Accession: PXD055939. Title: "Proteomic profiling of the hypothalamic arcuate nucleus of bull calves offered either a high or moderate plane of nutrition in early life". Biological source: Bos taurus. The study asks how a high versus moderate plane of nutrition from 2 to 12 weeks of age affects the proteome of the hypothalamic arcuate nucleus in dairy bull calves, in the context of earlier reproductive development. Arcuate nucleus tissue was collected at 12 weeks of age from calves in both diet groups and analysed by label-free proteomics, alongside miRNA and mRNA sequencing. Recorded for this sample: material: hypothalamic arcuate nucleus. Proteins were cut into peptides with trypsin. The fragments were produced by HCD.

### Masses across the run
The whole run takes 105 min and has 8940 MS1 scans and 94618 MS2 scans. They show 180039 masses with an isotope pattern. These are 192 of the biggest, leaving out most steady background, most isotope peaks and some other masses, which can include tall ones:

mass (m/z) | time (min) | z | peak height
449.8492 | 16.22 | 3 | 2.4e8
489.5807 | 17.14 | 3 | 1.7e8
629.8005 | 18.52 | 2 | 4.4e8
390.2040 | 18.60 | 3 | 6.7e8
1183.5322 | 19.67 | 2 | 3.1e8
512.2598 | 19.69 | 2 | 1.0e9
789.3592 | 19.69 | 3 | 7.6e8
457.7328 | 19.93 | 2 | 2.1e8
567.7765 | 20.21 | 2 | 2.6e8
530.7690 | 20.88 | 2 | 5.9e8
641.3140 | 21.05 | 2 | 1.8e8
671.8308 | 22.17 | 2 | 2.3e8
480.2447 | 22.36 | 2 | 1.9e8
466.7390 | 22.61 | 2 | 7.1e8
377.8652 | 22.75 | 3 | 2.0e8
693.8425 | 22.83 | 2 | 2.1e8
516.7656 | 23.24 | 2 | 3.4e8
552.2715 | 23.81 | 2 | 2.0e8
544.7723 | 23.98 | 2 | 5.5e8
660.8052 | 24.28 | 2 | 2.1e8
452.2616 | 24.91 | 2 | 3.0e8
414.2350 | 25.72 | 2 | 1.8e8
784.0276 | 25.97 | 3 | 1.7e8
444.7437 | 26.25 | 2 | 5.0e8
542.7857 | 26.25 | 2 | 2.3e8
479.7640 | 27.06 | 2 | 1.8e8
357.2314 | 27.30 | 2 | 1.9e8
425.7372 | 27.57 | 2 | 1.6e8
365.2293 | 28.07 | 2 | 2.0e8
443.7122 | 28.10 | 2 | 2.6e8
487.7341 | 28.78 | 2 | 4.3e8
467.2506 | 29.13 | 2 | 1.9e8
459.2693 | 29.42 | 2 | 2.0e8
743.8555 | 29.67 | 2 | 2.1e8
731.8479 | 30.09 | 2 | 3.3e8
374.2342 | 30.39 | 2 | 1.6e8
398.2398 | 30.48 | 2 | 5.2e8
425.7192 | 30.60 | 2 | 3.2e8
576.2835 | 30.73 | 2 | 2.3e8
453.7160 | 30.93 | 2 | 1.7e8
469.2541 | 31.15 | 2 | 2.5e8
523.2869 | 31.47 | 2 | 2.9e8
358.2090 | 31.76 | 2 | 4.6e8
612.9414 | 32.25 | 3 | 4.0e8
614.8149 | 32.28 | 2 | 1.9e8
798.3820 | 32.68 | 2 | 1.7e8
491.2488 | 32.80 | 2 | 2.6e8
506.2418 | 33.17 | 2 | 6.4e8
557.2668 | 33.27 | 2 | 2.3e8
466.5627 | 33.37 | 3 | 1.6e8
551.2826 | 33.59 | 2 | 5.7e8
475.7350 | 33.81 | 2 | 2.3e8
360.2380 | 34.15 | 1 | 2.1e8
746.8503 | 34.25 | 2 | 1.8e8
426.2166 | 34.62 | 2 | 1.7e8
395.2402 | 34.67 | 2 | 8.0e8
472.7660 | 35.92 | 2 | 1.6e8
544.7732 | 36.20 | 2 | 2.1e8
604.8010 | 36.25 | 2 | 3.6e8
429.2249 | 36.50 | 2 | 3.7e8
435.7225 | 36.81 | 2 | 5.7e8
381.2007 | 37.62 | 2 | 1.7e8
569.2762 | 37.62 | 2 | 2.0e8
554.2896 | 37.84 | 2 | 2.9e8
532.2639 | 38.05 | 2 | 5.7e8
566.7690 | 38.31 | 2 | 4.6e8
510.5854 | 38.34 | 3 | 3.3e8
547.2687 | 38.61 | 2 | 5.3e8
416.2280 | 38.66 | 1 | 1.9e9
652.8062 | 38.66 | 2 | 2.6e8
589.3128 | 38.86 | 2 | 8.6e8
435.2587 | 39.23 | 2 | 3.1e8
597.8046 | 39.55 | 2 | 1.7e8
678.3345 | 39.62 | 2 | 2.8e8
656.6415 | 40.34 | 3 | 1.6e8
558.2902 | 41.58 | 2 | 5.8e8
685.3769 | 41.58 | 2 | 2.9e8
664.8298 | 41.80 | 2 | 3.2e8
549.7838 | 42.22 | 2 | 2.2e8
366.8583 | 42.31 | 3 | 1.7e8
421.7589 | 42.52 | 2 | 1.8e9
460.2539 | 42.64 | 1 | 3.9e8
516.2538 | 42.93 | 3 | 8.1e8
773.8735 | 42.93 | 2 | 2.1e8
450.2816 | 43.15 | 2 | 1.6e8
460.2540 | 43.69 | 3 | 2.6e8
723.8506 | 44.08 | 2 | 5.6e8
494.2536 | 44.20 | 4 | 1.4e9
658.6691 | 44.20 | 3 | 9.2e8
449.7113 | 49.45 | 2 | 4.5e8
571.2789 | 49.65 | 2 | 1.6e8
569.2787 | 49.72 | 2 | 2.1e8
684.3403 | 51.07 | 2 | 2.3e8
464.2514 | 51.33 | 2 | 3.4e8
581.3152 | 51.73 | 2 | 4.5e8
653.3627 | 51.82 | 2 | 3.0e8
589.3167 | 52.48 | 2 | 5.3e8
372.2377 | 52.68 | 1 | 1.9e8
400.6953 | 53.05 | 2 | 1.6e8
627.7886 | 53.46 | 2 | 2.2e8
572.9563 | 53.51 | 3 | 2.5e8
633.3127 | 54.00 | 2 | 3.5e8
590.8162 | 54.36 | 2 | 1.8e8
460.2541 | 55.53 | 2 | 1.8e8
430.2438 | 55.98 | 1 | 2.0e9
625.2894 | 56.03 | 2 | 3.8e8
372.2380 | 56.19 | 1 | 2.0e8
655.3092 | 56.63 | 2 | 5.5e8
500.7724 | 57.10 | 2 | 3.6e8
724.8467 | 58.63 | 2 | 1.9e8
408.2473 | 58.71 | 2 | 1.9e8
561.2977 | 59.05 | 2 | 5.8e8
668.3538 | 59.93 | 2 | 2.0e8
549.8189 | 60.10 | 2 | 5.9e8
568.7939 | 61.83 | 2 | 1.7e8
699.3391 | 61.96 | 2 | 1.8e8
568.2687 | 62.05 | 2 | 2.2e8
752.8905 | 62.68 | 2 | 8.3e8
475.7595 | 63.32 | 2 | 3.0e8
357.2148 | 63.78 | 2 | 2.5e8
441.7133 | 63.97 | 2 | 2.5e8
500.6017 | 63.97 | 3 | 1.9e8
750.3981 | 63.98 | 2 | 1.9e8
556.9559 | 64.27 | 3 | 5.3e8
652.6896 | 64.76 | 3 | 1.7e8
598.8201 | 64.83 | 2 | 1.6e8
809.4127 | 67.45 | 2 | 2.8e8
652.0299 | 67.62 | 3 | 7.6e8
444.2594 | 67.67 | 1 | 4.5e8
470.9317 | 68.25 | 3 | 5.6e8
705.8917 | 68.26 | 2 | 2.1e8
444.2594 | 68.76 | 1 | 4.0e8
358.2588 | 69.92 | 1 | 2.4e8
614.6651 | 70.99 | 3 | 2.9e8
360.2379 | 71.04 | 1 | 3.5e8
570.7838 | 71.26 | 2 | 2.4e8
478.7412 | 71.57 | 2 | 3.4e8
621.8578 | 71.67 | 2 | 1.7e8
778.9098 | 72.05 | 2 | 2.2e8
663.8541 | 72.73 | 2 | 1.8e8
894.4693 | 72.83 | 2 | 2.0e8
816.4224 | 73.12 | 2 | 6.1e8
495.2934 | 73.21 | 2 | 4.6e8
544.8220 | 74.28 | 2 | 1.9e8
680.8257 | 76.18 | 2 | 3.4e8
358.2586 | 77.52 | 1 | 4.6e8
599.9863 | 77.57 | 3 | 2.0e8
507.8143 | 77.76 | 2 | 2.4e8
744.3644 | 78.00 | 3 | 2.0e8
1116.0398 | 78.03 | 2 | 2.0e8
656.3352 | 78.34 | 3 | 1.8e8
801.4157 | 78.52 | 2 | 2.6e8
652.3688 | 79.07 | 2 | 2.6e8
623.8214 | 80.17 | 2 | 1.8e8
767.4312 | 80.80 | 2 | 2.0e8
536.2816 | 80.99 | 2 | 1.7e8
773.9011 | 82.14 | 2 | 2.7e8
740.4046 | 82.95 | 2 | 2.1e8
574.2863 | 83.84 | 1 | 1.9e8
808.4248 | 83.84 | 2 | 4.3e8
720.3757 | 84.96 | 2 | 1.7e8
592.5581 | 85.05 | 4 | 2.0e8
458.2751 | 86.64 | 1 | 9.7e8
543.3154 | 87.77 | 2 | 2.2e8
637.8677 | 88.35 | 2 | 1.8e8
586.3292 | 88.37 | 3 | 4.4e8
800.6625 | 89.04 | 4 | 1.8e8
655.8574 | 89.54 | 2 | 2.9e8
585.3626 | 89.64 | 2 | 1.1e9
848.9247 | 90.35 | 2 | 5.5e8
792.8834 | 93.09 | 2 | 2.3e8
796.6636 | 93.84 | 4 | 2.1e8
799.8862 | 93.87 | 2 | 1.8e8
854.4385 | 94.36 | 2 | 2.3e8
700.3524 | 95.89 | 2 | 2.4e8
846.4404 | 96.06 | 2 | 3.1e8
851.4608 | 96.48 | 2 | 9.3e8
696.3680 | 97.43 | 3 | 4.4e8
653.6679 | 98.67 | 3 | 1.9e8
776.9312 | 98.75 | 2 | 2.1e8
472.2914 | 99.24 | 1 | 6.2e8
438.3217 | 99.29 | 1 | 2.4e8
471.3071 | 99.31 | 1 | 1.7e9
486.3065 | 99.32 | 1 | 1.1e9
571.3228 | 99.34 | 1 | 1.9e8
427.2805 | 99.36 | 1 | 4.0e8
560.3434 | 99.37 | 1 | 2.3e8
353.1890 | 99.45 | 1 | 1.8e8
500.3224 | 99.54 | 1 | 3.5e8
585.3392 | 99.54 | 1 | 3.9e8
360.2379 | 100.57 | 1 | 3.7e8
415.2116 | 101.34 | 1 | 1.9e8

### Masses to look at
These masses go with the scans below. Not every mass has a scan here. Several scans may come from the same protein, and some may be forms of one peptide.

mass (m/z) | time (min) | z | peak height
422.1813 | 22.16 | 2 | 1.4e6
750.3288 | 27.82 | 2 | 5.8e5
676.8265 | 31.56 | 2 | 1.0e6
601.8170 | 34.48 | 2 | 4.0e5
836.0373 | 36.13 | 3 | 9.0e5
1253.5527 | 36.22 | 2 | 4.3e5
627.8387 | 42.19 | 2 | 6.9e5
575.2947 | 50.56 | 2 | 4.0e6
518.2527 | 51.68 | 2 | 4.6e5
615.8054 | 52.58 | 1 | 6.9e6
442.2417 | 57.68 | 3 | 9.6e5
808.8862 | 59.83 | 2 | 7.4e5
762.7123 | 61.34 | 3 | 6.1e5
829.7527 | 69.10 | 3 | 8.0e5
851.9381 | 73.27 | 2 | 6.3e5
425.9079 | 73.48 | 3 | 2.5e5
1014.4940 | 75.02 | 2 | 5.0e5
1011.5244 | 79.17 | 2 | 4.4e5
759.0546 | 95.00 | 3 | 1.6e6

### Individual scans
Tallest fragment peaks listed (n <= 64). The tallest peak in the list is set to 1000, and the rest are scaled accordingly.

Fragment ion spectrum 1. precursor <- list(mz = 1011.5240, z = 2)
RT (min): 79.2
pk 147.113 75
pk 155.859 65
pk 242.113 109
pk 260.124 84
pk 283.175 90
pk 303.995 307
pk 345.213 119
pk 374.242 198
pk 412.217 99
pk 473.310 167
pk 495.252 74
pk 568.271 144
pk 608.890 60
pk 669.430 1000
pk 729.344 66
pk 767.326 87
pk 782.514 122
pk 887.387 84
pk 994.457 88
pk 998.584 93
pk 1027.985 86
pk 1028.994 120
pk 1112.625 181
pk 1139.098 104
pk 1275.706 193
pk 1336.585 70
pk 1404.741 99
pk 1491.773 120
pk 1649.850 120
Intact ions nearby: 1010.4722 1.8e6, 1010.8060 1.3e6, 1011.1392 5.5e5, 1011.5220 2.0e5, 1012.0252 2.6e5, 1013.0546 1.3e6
Candidates, best first:
1. TTGLGTSEYNSEIPVVNLK (99%)
From: Reticulon (RTN3, A0AAA9SSQ7)
Peak annotations:
147.113	y(1) +K
374.242	y(3) +NL
473.310	y(4) +V
669.430	y(6) +PV
782.514	y(7) +I
998.584	y(9) +SE
1112.625	y(10) +N
1275.706	y(11) +Y
1404.741	y(12) +E
1491.773	y(13) +S
1649.850	y(15) +GT
260.124	b(3) +TTG
242.113	b(3)-H2O
412.217	b(5)-H2O
729.344	b(8)-H2O
1336.585	b(13)-NH3

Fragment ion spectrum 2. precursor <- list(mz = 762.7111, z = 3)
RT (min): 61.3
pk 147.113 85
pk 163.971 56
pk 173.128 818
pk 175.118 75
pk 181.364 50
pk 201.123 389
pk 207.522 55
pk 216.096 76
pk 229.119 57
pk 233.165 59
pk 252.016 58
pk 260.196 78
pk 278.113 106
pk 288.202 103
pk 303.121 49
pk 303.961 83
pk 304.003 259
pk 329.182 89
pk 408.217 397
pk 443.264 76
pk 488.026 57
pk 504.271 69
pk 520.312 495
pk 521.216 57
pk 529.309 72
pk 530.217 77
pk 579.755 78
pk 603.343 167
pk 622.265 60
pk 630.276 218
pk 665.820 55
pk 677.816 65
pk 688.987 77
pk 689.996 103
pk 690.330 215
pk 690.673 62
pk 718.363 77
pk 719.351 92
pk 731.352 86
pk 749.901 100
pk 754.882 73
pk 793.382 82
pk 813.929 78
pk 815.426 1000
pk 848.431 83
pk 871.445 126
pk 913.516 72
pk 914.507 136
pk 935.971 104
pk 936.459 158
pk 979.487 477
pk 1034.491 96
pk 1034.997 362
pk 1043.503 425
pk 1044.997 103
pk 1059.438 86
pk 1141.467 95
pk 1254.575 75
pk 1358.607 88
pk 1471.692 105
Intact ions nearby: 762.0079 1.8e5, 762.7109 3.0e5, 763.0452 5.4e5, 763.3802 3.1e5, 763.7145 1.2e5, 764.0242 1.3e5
Candidates, best first:
1. TVQSEDEARQDVIPDVEISR (99%)
From: MAP kinase-activating death domain protein (MADD, A0AAA9S059)
Peak annotations:
175.118	y(1) +R
504.271	y(4) +EIS
603.343	y(5) +V
718.363	y(6) +D
815.426	y(7) +P
408.217	y(7)^2+
813.929	y(14)^2+
871.445	y(15)^2+ +D
935.971	y(16)^2+ +E
979.487	y(17)^2+ +S
1043.503	y(18)^2+ +Q
201.123	b(2) +TV
329.182	b(3) +Q
630.276	b(11)^2+
1358.607	b(12) +V
1471.692	b(13) +I
1034.491	y(18)-H2O^2+
1034.997	y(18)-NH3^2+
173.128	a(2)
216.096	internal-QS
229.119	internal-VE

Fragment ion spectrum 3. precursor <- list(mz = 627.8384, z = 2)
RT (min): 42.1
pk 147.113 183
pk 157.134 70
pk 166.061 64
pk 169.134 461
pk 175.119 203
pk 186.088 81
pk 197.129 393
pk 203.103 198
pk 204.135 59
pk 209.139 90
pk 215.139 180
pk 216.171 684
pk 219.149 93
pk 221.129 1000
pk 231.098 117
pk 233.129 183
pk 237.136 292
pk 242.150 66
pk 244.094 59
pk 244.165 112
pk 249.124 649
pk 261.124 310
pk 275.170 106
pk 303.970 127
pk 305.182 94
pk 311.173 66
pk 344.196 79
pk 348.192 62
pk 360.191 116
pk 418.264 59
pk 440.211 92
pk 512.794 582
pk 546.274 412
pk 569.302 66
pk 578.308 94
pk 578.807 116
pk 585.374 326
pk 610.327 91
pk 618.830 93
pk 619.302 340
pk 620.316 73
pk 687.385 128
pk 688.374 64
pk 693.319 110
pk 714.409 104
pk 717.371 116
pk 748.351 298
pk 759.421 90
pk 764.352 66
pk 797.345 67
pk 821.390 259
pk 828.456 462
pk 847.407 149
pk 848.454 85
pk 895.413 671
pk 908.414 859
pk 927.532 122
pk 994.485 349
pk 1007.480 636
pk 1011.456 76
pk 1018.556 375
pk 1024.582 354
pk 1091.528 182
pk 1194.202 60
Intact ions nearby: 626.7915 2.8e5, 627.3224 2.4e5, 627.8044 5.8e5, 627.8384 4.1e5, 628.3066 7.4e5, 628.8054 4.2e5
Candidates, best first:
1. TEPVNEPVLTR (99%)
From: Reticulon (RTN3, A0AAA9SSQ7)
Peak annotations:
175.119	y(1) +R
585.374	y(5)
714.409	y(6) +E
828.456	y(7) +N
927.532	y(8) +V
1024.582	y(9) +P
512.794	y(9)^2+
231.098	b(2) +TE
203.103	a(2)
618.830	p-H2O^2+
Another precursor seems to contribute: YPVFEGQETGK, charge 2, m/z 627.81; its peaks: y(1) 147.113, y(2) 204.135, b(2) 261.124, y(3) 305.182, b(3) 360.191, y(6) 619.302, y(7) 748.351, y(8) 895.413, y(9) 994.485

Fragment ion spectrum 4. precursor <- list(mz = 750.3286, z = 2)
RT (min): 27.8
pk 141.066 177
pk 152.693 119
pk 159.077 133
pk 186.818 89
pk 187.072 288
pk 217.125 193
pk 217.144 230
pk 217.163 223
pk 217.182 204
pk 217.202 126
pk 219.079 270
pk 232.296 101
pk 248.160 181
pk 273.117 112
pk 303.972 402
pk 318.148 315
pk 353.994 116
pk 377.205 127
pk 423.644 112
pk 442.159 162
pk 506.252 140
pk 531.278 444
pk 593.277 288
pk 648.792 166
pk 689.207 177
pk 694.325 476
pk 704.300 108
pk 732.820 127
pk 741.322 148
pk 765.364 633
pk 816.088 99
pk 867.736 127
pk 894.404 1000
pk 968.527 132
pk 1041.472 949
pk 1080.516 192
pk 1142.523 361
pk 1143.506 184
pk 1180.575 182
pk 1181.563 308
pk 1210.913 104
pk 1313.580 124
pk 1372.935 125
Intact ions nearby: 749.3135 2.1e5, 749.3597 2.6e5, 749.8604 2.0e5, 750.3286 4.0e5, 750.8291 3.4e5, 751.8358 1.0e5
Candidates, best first:
1. GEGNTFEATSEETK (99%)
From: Reticulon (RTN3, A0AAA9SSQ7)
Peak annotations:
248.160	y(2) +TK
377.205	y(3) +E
506.252	y(4) +E
593.277	y(5) +S
694.325	y(6) +T
765.364	y(7) +A
894.404	y(8) +E
1041.472	y(9) +F
1142.523	y(10) +T
1313.580	y(12) +GN
187.072	b(2) +GE
442.159	b(5)-NH3
159.077	a(2)
741.322	p-H2O^2+
273.117	internal-GNT

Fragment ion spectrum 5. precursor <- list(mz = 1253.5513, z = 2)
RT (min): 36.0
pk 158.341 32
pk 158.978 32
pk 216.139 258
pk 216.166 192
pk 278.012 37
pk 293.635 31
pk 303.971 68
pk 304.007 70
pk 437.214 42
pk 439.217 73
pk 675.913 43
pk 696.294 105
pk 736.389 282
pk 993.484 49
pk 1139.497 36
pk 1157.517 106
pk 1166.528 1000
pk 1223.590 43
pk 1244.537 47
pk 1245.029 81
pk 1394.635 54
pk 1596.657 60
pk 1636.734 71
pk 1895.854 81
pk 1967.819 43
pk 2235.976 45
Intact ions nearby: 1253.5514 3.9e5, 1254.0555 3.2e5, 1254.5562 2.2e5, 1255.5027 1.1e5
Candidates, best first:
1. SSPPGNAGSDGNAGNTEEQPSLYEK (90%)
From: Novel acetylcholine receptor chaperone (TMEM35A, Q5E9T5)
Peak annotations:
439.217	y(3) +YEK
736.389	y(6) +PSL
993.484	y(8) +EQ
1223.590	y(10) +TE
1394.635	y(12) +GN
1636.734	y(15) +GNA
1895.854	y(18) +GSD
1166.528	y(23)^2+
1157.517	y(23)-H2O^2+
1244.537	p-H2O^2+
1245.029	p-NH3^2+
437.214	internal-PPGNA

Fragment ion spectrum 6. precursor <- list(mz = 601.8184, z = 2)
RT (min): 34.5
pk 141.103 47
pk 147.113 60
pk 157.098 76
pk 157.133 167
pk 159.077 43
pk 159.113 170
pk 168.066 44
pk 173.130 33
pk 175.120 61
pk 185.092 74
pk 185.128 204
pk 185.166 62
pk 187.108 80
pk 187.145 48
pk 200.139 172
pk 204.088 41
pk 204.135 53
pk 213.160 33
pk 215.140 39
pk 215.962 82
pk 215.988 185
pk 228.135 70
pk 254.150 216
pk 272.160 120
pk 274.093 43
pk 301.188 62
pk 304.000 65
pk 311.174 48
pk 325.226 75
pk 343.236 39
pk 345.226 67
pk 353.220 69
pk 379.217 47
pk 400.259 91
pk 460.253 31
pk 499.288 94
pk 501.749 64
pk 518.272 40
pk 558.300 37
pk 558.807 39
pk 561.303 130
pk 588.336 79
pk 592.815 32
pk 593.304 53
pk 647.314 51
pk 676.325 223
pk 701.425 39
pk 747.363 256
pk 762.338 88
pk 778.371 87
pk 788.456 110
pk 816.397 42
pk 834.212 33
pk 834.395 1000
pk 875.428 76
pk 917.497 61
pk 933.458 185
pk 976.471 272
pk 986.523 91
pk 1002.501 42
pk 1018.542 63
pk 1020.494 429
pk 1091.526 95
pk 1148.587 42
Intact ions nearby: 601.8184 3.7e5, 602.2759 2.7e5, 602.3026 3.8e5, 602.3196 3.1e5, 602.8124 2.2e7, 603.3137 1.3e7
Candidates, best first:
1. SPTESISTPVGK (90%)
From: MAP kinase-activating death domain protein (MADD, A0AAA9S059)
Peak annotations:
147.113	y(1) +K
204.135	y(2) +G
400.259	y(4) +PV
588.336	y(6) +ST
701.425	y(7) +I
788.456	y(8) +S
917.497	y(9) +E
1018.542	y(10) +T
558.300	y(11)^2+ +P
185.092	b(2) +SP
187.108	y(2)-NH3
157.098	a(2)
592.815	p-H2O^2+
593.304	p-NH3^2+
558.807	y(11)^2+ 13C
Another precursor seems to contribute: LASVSADTDVAR, charge 2, m/z 602.81; its peaks: y(1) 175.120, b(2) 185.128, b(3) 272.160, y(3) 345.226, y(4) 460.253, y(5) 561.303, y(6) 676.325, y(7) 747.363, y(8) 834.395, y(10) 1020.494

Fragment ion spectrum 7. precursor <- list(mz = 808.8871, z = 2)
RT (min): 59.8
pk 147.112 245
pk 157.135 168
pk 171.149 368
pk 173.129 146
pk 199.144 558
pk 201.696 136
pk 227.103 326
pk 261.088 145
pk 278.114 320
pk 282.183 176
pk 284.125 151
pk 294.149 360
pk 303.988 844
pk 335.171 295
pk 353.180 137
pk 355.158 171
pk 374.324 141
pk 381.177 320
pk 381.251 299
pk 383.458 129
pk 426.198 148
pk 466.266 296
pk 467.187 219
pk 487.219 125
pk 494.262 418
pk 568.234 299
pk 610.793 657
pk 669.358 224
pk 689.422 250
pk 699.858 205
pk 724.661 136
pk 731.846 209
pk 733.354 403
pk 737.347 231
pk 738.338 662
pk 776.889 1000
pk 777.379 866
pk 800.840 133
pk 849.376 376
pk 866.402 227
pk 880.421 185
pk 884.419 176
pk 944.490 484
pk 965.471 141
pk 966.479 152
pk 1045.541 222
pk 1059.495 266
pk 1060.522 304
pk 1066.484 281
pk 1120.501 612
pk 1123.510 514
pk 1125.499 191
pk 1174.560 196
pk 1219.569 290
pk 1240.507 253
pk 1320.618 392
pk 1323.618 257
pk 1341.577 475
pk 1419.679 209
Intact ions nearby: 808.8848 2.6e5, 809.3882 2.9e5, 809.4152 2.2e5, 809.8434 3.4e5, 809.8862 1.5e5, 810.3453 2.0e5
Candidates, best first:
1. PGPELGGEFPVQDM(ox)K (99%)
From: MAP kinase-activating death domain protein (MADD, A0AAA9S059)
Peak annotations:
147.112	y(1) +K
294.149	y(2) +M(ox)
733.354	y(6)
880.421	y(7) +F
1066.484	y(9) +GE
1123.510	y(10) +G
731.846	y(13)^2+ +PEL
381.177	b(4)
494.262	b(5) +L
737.347	b(8) +GGE
884.419	b(9) +F
1323.618	b(13)
669.358	y(6)-CH4SO
1219.569	y(11)-NH3
866.402	b(9)-H2O
353.180	a(4)
466.266	a(5)
776.889	p-CH4SO^2+
284.125	internal-GPE

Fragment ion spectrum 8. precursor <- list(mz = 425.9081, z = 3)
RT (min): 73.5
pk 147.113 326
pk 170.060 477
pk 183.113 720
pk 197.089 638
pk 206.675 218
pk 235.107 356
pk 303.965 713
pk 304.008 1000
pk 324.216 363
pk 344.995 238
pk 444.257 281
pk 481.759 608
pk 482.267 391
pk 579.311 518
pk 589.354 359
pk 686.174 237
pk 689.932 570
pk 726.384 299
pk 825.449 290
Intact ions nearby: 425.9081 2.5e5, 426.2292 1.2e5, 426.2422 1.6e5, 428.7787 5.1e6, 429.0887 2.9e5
Candidates, best first:
1. LTVHVFPSFTK (99%)
From: Leucine rich repeats and immunoglobulin like domains 1 (LRIG1, A0AAA9TEC8)
Peak annotations:
147.113	y(1) +K
482.267	y(4) +SFT
579.311	y(5) +P
726.384	y(6) +F
825.449	y(7) +V
481.759	y(8)^2+ +H

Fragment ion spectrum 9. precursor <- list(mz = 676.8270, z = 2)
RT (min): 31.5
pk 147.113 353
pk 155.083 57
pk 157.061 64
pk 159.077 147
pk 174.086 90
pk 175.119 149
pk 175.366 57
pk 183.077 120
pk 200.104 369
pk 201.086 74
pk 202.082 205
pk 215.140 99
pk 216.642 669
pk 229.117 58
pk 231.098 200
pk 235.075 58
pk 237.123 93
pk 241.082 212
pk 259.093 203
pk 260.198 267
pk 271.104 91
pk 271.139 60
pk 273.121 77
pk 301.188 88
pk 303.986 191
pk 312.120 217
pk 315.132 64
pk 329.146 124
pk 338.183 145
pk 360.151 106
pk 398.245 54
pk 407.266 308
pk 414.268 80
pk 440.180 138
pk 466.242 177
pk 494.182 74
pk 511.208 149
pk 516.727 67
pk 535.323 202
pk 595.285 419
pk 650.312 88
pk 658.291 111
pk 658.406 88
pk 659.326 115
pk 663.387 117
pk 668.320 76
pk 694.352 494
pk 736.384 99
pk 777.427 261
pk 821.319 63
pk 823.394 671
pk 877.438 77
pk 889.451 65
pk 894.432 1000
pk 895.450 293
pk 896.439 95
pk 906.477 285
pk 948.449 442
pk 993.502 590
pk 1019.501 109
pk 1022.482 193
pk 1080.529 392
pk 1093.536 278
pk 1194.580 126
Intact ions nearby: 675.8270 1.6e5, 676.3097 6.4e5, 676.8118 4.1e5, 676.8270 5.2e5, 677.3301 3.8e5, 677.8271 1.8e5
Candidates, best first:
1. ASNSSENQQFLK (99%)
From: MAP kinase-activating death domain protein (MADD, A0AAA9S059)
Peak annotations:
147.113	y(1) +K
260.198	y(2) +L
407.266	y(3) +F
535.323	y(4) +Q
663.387	y(5) +Q
777.427	y(6) +N
906.477	y(7) +E
993.502	y(8) +S
1080.529	y(9) +S
1194.580	y(10) +N
159.077	b(2) +AS
273.121	b(3) +N
360.151	b(4) +S
889.451	y(7)-NH3
668.320	p-NH3^2+
Another precursor seems to contribute: EEAQAEVEQYR, charge 2, m/z 676.31; its peaks: y(1) 175.119, b(2) 259.093, y(2) 338.183, y(3) 466.242, y(4) 595.285, y(5) 694.352, y(6) 823.394, y(7) 894.432, y(9) 1093.536

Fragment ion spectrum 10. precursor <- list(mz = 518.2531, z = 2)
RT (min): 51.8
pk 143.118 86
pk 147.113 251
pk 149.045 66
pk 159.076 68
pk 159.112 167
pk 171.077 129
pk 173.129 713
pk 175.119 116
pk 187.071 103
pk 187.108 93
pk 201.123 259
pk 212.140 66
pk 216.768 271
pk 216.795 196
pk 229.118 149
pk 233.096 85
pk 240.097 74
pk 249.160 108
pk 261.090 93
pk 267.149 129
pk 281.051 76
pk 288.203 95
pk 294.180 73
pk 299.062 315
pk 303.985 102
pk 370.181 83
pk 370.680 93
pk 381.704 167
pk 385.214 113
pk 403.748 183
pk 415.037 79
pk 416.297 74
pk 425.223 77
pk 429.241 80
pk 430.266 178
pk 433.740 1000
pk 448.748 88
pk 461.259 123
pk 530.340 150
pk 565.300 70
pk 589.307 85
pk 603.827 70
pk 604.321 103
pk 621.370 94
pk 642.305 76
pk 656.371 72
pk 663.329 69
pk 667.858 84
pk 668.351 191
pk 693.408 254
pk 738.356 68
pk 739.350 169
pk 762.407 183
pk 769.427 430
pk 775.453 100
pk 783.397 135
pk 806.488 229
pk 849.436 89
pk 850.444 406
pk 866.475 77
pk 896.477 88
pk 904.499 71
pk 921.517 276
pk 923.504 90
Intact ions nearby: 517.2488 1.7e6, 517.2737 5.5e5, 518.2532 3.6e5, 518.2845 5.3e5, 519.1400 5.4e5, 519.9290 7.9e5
Candidates, best first:
1. GESPEEIFK (90%)
From: Reticulon (RTN3, A0AAA9SSQ7)
Peak annotations:
147.113	y(1) +K
294.180	y(2) +F
762.407	y(6)
381.704	y(6)^2+
849.436	y(7) +S
425.223	y(7)^2+
187.071	b(2) +GE
159.076	a(2)

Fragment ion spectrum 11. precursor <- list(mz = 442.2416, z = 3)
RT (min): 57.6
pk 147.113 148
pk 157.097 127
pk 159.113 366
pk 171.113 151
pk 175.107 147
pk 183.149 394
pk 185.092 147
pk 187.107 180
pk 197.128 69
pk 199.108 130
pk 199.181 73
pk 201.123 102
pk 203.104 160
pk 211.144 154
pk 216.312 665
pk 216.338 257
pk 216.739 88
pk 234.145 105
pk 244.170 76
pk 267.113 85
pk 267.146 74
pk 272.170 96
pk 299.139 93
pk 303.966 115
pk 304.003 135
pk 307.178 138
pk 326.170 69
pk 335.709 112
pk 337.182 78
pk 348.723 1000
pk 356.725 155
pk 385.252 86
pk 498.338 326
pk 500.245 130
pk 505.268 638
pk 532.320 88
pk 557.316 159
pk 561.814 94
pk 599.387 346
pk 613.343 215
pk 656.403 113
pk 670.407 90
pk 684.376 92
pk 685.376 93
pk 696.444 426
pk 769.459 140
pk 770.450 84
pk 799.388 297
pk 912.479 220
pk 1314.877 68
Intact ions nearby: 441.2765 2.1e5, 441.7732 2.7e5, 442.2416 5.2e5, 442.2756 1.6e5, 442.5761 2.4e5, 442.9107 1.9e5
Candidates, best first:
1. TTLPLDALHESK (99%)
From: Reticulon (RTN3, A0AAA9SSQ7)
Peak annotations:
147.113	y(1) +K
234.145	y(2) +S
500.245	y(4) +HE
613.343	y(5) +L
684.376	y(6) +A
799.388	y(7) +D
912.479	y(8) +L
505.268	y(9)^2+ +P
337.182	y(9)^3+
561.814	y(10)^2+ +L
203.104	b(2) +TT
185.092	b(2)-H2O
175.107	a(2)
326.170	internal-PLD

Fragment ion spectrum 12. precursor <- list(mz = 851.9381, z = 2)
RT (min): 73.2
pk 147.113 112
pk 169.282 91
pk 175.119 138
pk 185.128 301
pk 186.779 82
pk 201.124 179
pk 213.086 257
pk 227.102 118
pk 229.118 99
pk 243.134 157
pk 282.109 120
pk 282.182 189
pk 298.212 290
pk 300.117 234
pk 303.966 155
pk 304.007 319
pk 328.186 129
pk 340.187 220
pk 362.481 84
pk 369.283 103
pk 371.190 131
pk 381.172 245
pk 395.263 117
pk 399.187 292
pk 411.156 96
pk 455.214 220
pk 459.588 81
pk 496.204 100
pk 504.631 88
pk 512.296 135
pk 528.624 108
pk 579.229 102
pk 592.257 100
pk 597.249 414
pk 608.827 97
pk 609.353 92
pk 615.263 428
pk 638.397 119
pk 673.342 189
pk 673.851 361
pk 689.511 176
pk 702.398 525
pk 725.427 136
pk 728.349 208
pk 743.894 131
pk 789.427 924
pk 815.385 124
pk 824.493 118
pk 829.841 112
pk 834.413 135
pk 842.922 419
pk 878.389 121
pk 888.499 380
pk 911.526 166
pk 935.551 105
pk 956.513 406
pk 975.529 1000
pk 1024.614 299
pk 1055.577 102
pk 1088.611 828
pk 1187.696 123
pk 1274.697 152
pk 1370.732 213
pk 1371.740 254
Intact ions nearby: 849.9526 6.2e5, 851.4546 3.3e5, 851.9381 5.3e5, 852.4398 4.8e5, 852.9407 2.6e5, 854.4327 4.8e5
Candidates, best first:
1. TDPDSVISVSPAVM(ox)IR (99%)
From: MAP kinase-activating death domain protein (MADD, A0AAA9S059)
Peak annotations:
175.119	y(1) +R
702.398	y(6)
789.427	y(7) +S
888.499	y(8) +V
975.529	y(9) +S
1088.611	y(10) +I
1187.696	y(11) +V
1274.697	y(12) +S
743.894	y(14)^2+ +PD
615.263	b(6)
728.349	b(7) +I
815.385	b(8) +S
638.397	y(6)-CH4SO
725.427	y(7)-CH4SO
911.526	y(9)-CH4SO
1024.614	y(10)-CH4SO
1371.740	y(13)-H2O
411.156	b(4)-H2O
597.249	b(6)-H2O
842.922	p-H2O^2+
201.124	internal-IS
213.086	internal-DP
282.109	internal-PDS-H2O
300.117	internal-PDS
371.190	internal-SVSP
399.187	internal-PDSV

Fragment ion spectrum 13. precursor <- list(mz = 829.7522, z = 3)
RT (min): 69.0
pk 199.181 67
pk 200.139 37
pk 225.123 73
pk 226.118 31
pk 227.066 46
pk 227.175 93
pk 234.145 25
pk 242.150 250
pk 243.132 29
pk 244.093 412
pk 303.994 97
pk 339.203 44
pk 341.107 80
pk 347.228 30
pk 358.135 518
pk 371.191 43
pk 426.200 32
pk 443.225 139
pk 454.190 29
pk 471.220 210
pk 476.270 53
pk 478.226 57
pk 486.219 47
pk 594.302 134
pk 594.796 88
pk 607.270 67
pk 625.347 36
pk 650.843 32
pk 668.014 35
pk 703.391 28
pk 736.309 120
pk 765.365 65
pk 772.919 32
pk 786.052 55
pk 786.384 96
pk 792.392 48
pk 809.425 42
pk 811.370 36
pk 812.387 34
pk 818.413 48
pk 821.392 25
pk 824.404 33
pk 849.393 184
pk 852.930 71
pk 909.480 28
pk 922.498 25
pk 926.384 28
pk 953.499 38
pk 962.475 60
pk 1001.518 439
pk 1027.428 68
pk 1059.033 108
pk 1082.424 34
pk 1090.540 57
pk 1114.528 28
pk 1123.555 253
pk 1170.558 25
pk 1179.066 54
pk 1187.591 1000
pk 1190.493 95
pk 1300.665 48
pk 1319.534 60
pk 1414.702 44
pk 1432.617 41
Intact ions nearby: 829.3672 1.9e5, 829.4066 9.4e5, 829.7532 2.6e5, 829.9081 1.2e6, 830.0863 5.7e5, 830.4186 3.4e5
Candidates, best first:
1. IQEDPSLC(cam)GDRPSVSAVTVELSK (99%)
From: a variant or close relative of COMM domain-containing protein 9 (COMMD9, Q2TBN5)
Peak annotations:
234.145	y(2) +SK
347.228	y(3) +L
476.270	y(4) +E
772.919	y(15)^2+
852.930	y(16)^2+ +C(cam)
909.480	y(17)^2+ +L
1001.518	y(19)^2+ +PS
1059.033	y(20)^2+ +D
1123.555	y(21)^2+ +E
1187.591	y(22)^2+ +Q
242.150	b(2) +IQ
371.191	b(3) +E
486.219	b(4) +D
821.392	b(15)^2+
1179.066	y(22)-NH3^2+
225.123	b(2)-NH3
926.384	b(8)-NH3
812.387	b(15)-H2O^2+
243.132	internal-EL

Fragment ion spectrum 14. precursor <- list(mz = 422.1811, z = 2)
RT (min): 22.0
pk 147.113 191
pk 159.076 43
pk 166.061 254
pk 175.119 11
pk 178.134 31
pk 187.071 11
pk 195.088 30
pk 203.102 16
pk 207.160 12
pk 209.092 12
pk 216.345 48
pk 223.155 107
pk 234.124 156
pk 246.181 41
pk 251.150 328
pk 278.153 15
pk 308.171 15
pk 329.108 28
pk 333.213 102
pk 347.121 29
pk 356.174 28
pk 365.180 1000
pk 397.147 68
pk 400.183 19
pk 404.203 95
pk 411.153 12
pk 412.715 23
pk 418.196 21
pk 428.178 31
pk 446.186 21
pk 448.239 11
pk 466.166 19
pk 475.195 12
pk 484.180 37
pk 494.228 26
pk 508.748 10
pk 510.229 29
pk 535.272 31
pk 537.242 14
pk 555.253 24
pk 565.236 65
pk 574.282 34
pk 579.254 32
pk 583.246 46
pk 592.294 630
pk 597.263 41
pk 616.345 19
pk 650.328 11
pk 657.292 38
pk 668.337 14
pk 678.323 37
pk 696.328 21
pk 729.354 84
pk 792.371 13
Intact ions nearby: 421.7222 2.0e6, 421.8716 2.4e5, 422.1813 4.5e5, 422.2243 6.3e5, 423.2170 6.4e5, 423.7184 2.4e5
Candidates, best first:
1. DAYSEMK (45%)
From: Novel acetylcholine receptor chaperone (TMEM35A, Q5E9T5), if the peptide is right
Peak annotations:
147.113	y(1) +K
278.153	y(2) +M
494.228	y(4) +SE
657.292	y(5) +Y
187.071	b(2) +DA
159.076	a(2)

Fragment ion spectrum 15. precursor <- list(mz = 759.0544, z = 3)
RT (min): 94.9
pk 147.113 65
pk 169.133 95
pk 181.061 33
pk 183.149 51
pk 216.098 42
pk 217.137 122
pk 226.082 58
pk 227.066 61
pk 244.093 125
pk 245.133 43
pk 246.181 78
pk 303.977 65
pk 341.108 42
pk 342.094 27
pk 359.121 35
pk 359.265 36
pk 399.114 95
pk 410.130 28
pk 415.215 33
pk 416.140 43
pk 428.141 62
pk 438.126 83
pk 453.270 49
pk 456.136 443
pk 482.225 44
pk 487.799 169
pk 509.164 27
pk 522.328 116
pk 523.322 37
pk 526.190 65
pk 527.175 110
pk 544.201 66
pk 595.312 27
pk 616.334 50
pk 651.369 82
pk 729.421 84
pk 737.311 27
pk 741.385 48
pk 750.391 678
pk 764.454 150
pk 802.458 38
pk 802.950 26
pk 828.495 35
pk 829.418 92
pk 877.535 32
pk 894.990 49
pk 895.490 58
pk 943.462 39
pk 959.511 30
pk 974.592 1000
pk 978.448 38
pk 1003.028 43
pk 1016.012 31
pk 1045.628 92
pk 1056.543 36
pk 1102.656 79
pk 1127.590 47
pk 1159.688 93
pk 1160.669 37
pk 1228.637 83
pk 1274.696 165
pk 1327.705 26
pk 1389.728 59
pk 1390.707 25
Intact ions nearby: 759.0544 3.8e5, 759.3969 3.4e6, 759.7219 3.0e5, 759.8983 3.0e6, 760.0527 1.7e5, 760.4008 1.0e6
Candidates, best first:
1. LMNESLM(ox)LVTALNPHIGYDK (90%)
From: Fumarate hydratase, mitochondrial (FH, Q148D3)
Peak annotations:
147.113	y(1) +K
482.225	y(4) +GYD
595.312	y(5) +I
829.418	y(7) +PH
415.215	y(7)^2+
943.462	y(8) +N
1056.543	y(9) +L
1127.590	y(10) +A
1228.637	y(11) +T
1327.705	y(12) +V
1016.012	y(18)^2+
245.133	b(2) +LM
217.137	a(2)
Another precursor seems to contribute: QDDGGAPILEYIVK, charge 2, m/z 759.40; its peaks: b(2) 244.093, y(2) 246.181, b(3) 359.121, y(3) 359.265, b(4) 416.140, y(4) 522.328, b(6) 544.201, y(5) 651.369, y(6) 764.454, y(8) 974.592, y(9) 1045.628, y(10) 1102.656, y(12) 1274.696, y(13) 1389.728

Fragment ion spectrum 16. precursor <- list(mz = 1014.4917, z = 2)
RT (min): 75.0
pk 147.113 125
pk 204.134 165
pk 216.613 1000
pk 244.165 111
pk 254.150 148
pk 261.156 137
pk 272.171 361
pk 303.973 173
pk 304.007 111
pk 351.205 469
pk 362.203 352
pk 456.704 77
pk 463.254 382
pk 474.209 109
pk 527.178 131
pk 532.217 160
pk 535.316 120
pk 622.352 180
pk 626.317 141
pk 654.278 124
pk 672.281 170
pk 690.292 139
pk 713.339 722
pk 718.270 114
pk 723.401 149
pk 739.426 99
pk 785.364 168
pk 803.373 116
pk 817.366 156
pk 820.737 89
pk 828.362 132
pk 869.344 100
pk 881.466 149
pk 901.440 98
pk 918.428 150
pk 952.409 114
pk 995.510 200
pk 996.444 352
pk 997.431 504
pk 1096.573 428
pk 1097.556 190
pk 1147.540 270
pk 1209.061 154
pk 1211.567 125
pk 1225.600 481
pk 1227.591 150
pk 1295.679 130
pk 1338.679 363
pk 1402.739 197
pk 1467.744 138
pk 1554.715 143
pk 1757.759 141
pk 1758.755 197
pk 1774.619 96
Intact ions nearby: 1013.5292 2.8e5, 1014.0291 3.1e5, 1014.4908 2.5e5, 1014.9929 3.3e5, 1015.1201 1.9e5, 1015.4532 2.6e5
Candidates, best first:
1. GTLSDSEIETNSATSAIFGK (99%)
From: MAP kinase-activating death domain protein (MADD, A0AAA9S059)
Peak annotations:
147.113	y(1) +K
204.134	y(2) +G
351.205	y(3) +F
535.316	y(5) +AI
622.352	y(6) +S
723.401	y(7) +T
881.466	y(9) +SA
995.510	y(10) +N
1096.573	y(11) +T
1225.600	y(12) +E
1338.679	y(13) +I
1467.744	y(14) +E
690.292	b(7)
803.373	b(8) +I
254.150	b(3)-H2O
672.281	b(7)-H2O
785.364	b(8)-H2O
244.165	a(3)

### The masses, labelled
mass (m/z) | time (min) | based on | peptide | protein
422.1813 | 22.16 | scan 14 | DAYSEMK (only a guess) | TMEM35A, if the peptide is right
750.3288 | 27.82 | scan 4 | GEGNTFEATSEETK | RTN3
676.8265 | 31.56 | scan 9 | ASNSSENQQFLK | MADD
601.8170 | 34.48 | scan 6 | SPTESISTPVGK | MADD
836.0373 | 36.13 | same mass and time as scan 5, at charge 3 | SSPPGNAGSDGNAGNTEEQPSLYEK | TMEM35A
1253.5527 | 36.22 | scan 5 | SSPPGNAGSDGNAGNTEEQPSLYEK | TMEM35A
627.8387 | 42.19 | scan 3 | TEPVNEPVLTR | RTN3
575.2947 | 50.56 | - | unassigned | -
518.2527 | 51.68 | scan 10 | GESPEEIFK | RTN3
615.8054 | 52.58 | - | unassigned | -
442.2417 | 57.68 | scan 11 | TTLPLDALHESK | RTN3
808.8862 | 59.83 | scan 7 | PGPELGGEFPVQDM(ox)K | MADD
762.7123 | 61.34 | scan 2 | TVQSEDEARQDVIPDVEISR | MADD
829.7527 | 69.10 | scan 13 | IQEDPSLC(cam)GDRPSVSAVTVELSK | a variant or close relative of COMMD9
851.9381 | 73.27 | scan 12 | TDPDSVISVSPAVM(ox)IR | MADD
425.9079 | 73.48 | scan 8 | LTVHVFPSFTK | LRIG1
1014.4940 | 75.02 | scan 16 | GTLSDSEIETNSATSAIFGK | MADD
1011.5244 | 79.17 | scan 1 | TTGLGTSEYNSEIPVVNLK | RTN3
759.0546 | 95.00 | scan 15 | LMNESLM(ox)LVTALNPHIGYDK | Fumarate hydratase, mitochondrial (Q148D3)

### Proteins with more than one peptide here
- Scans 1, 3, 4, 10 and 11: 5 peptides of Reticulon (RTN3, A0AAA9SSQ7). These scans cover residues 364-382, 664-677, 681-692, 761-769 and 823-833 of its 1028 residues.
- Scans 2, 6, 7, 9, 12 and 16: 6 peptides of MAP kinase-activating death domain protein (MADD, A0AAA9S059). These scans cover residues 934-945, 985-1004, 1058-1069, 1173-1188, 1235-1254 and 1537-1551 of its 1649 residues.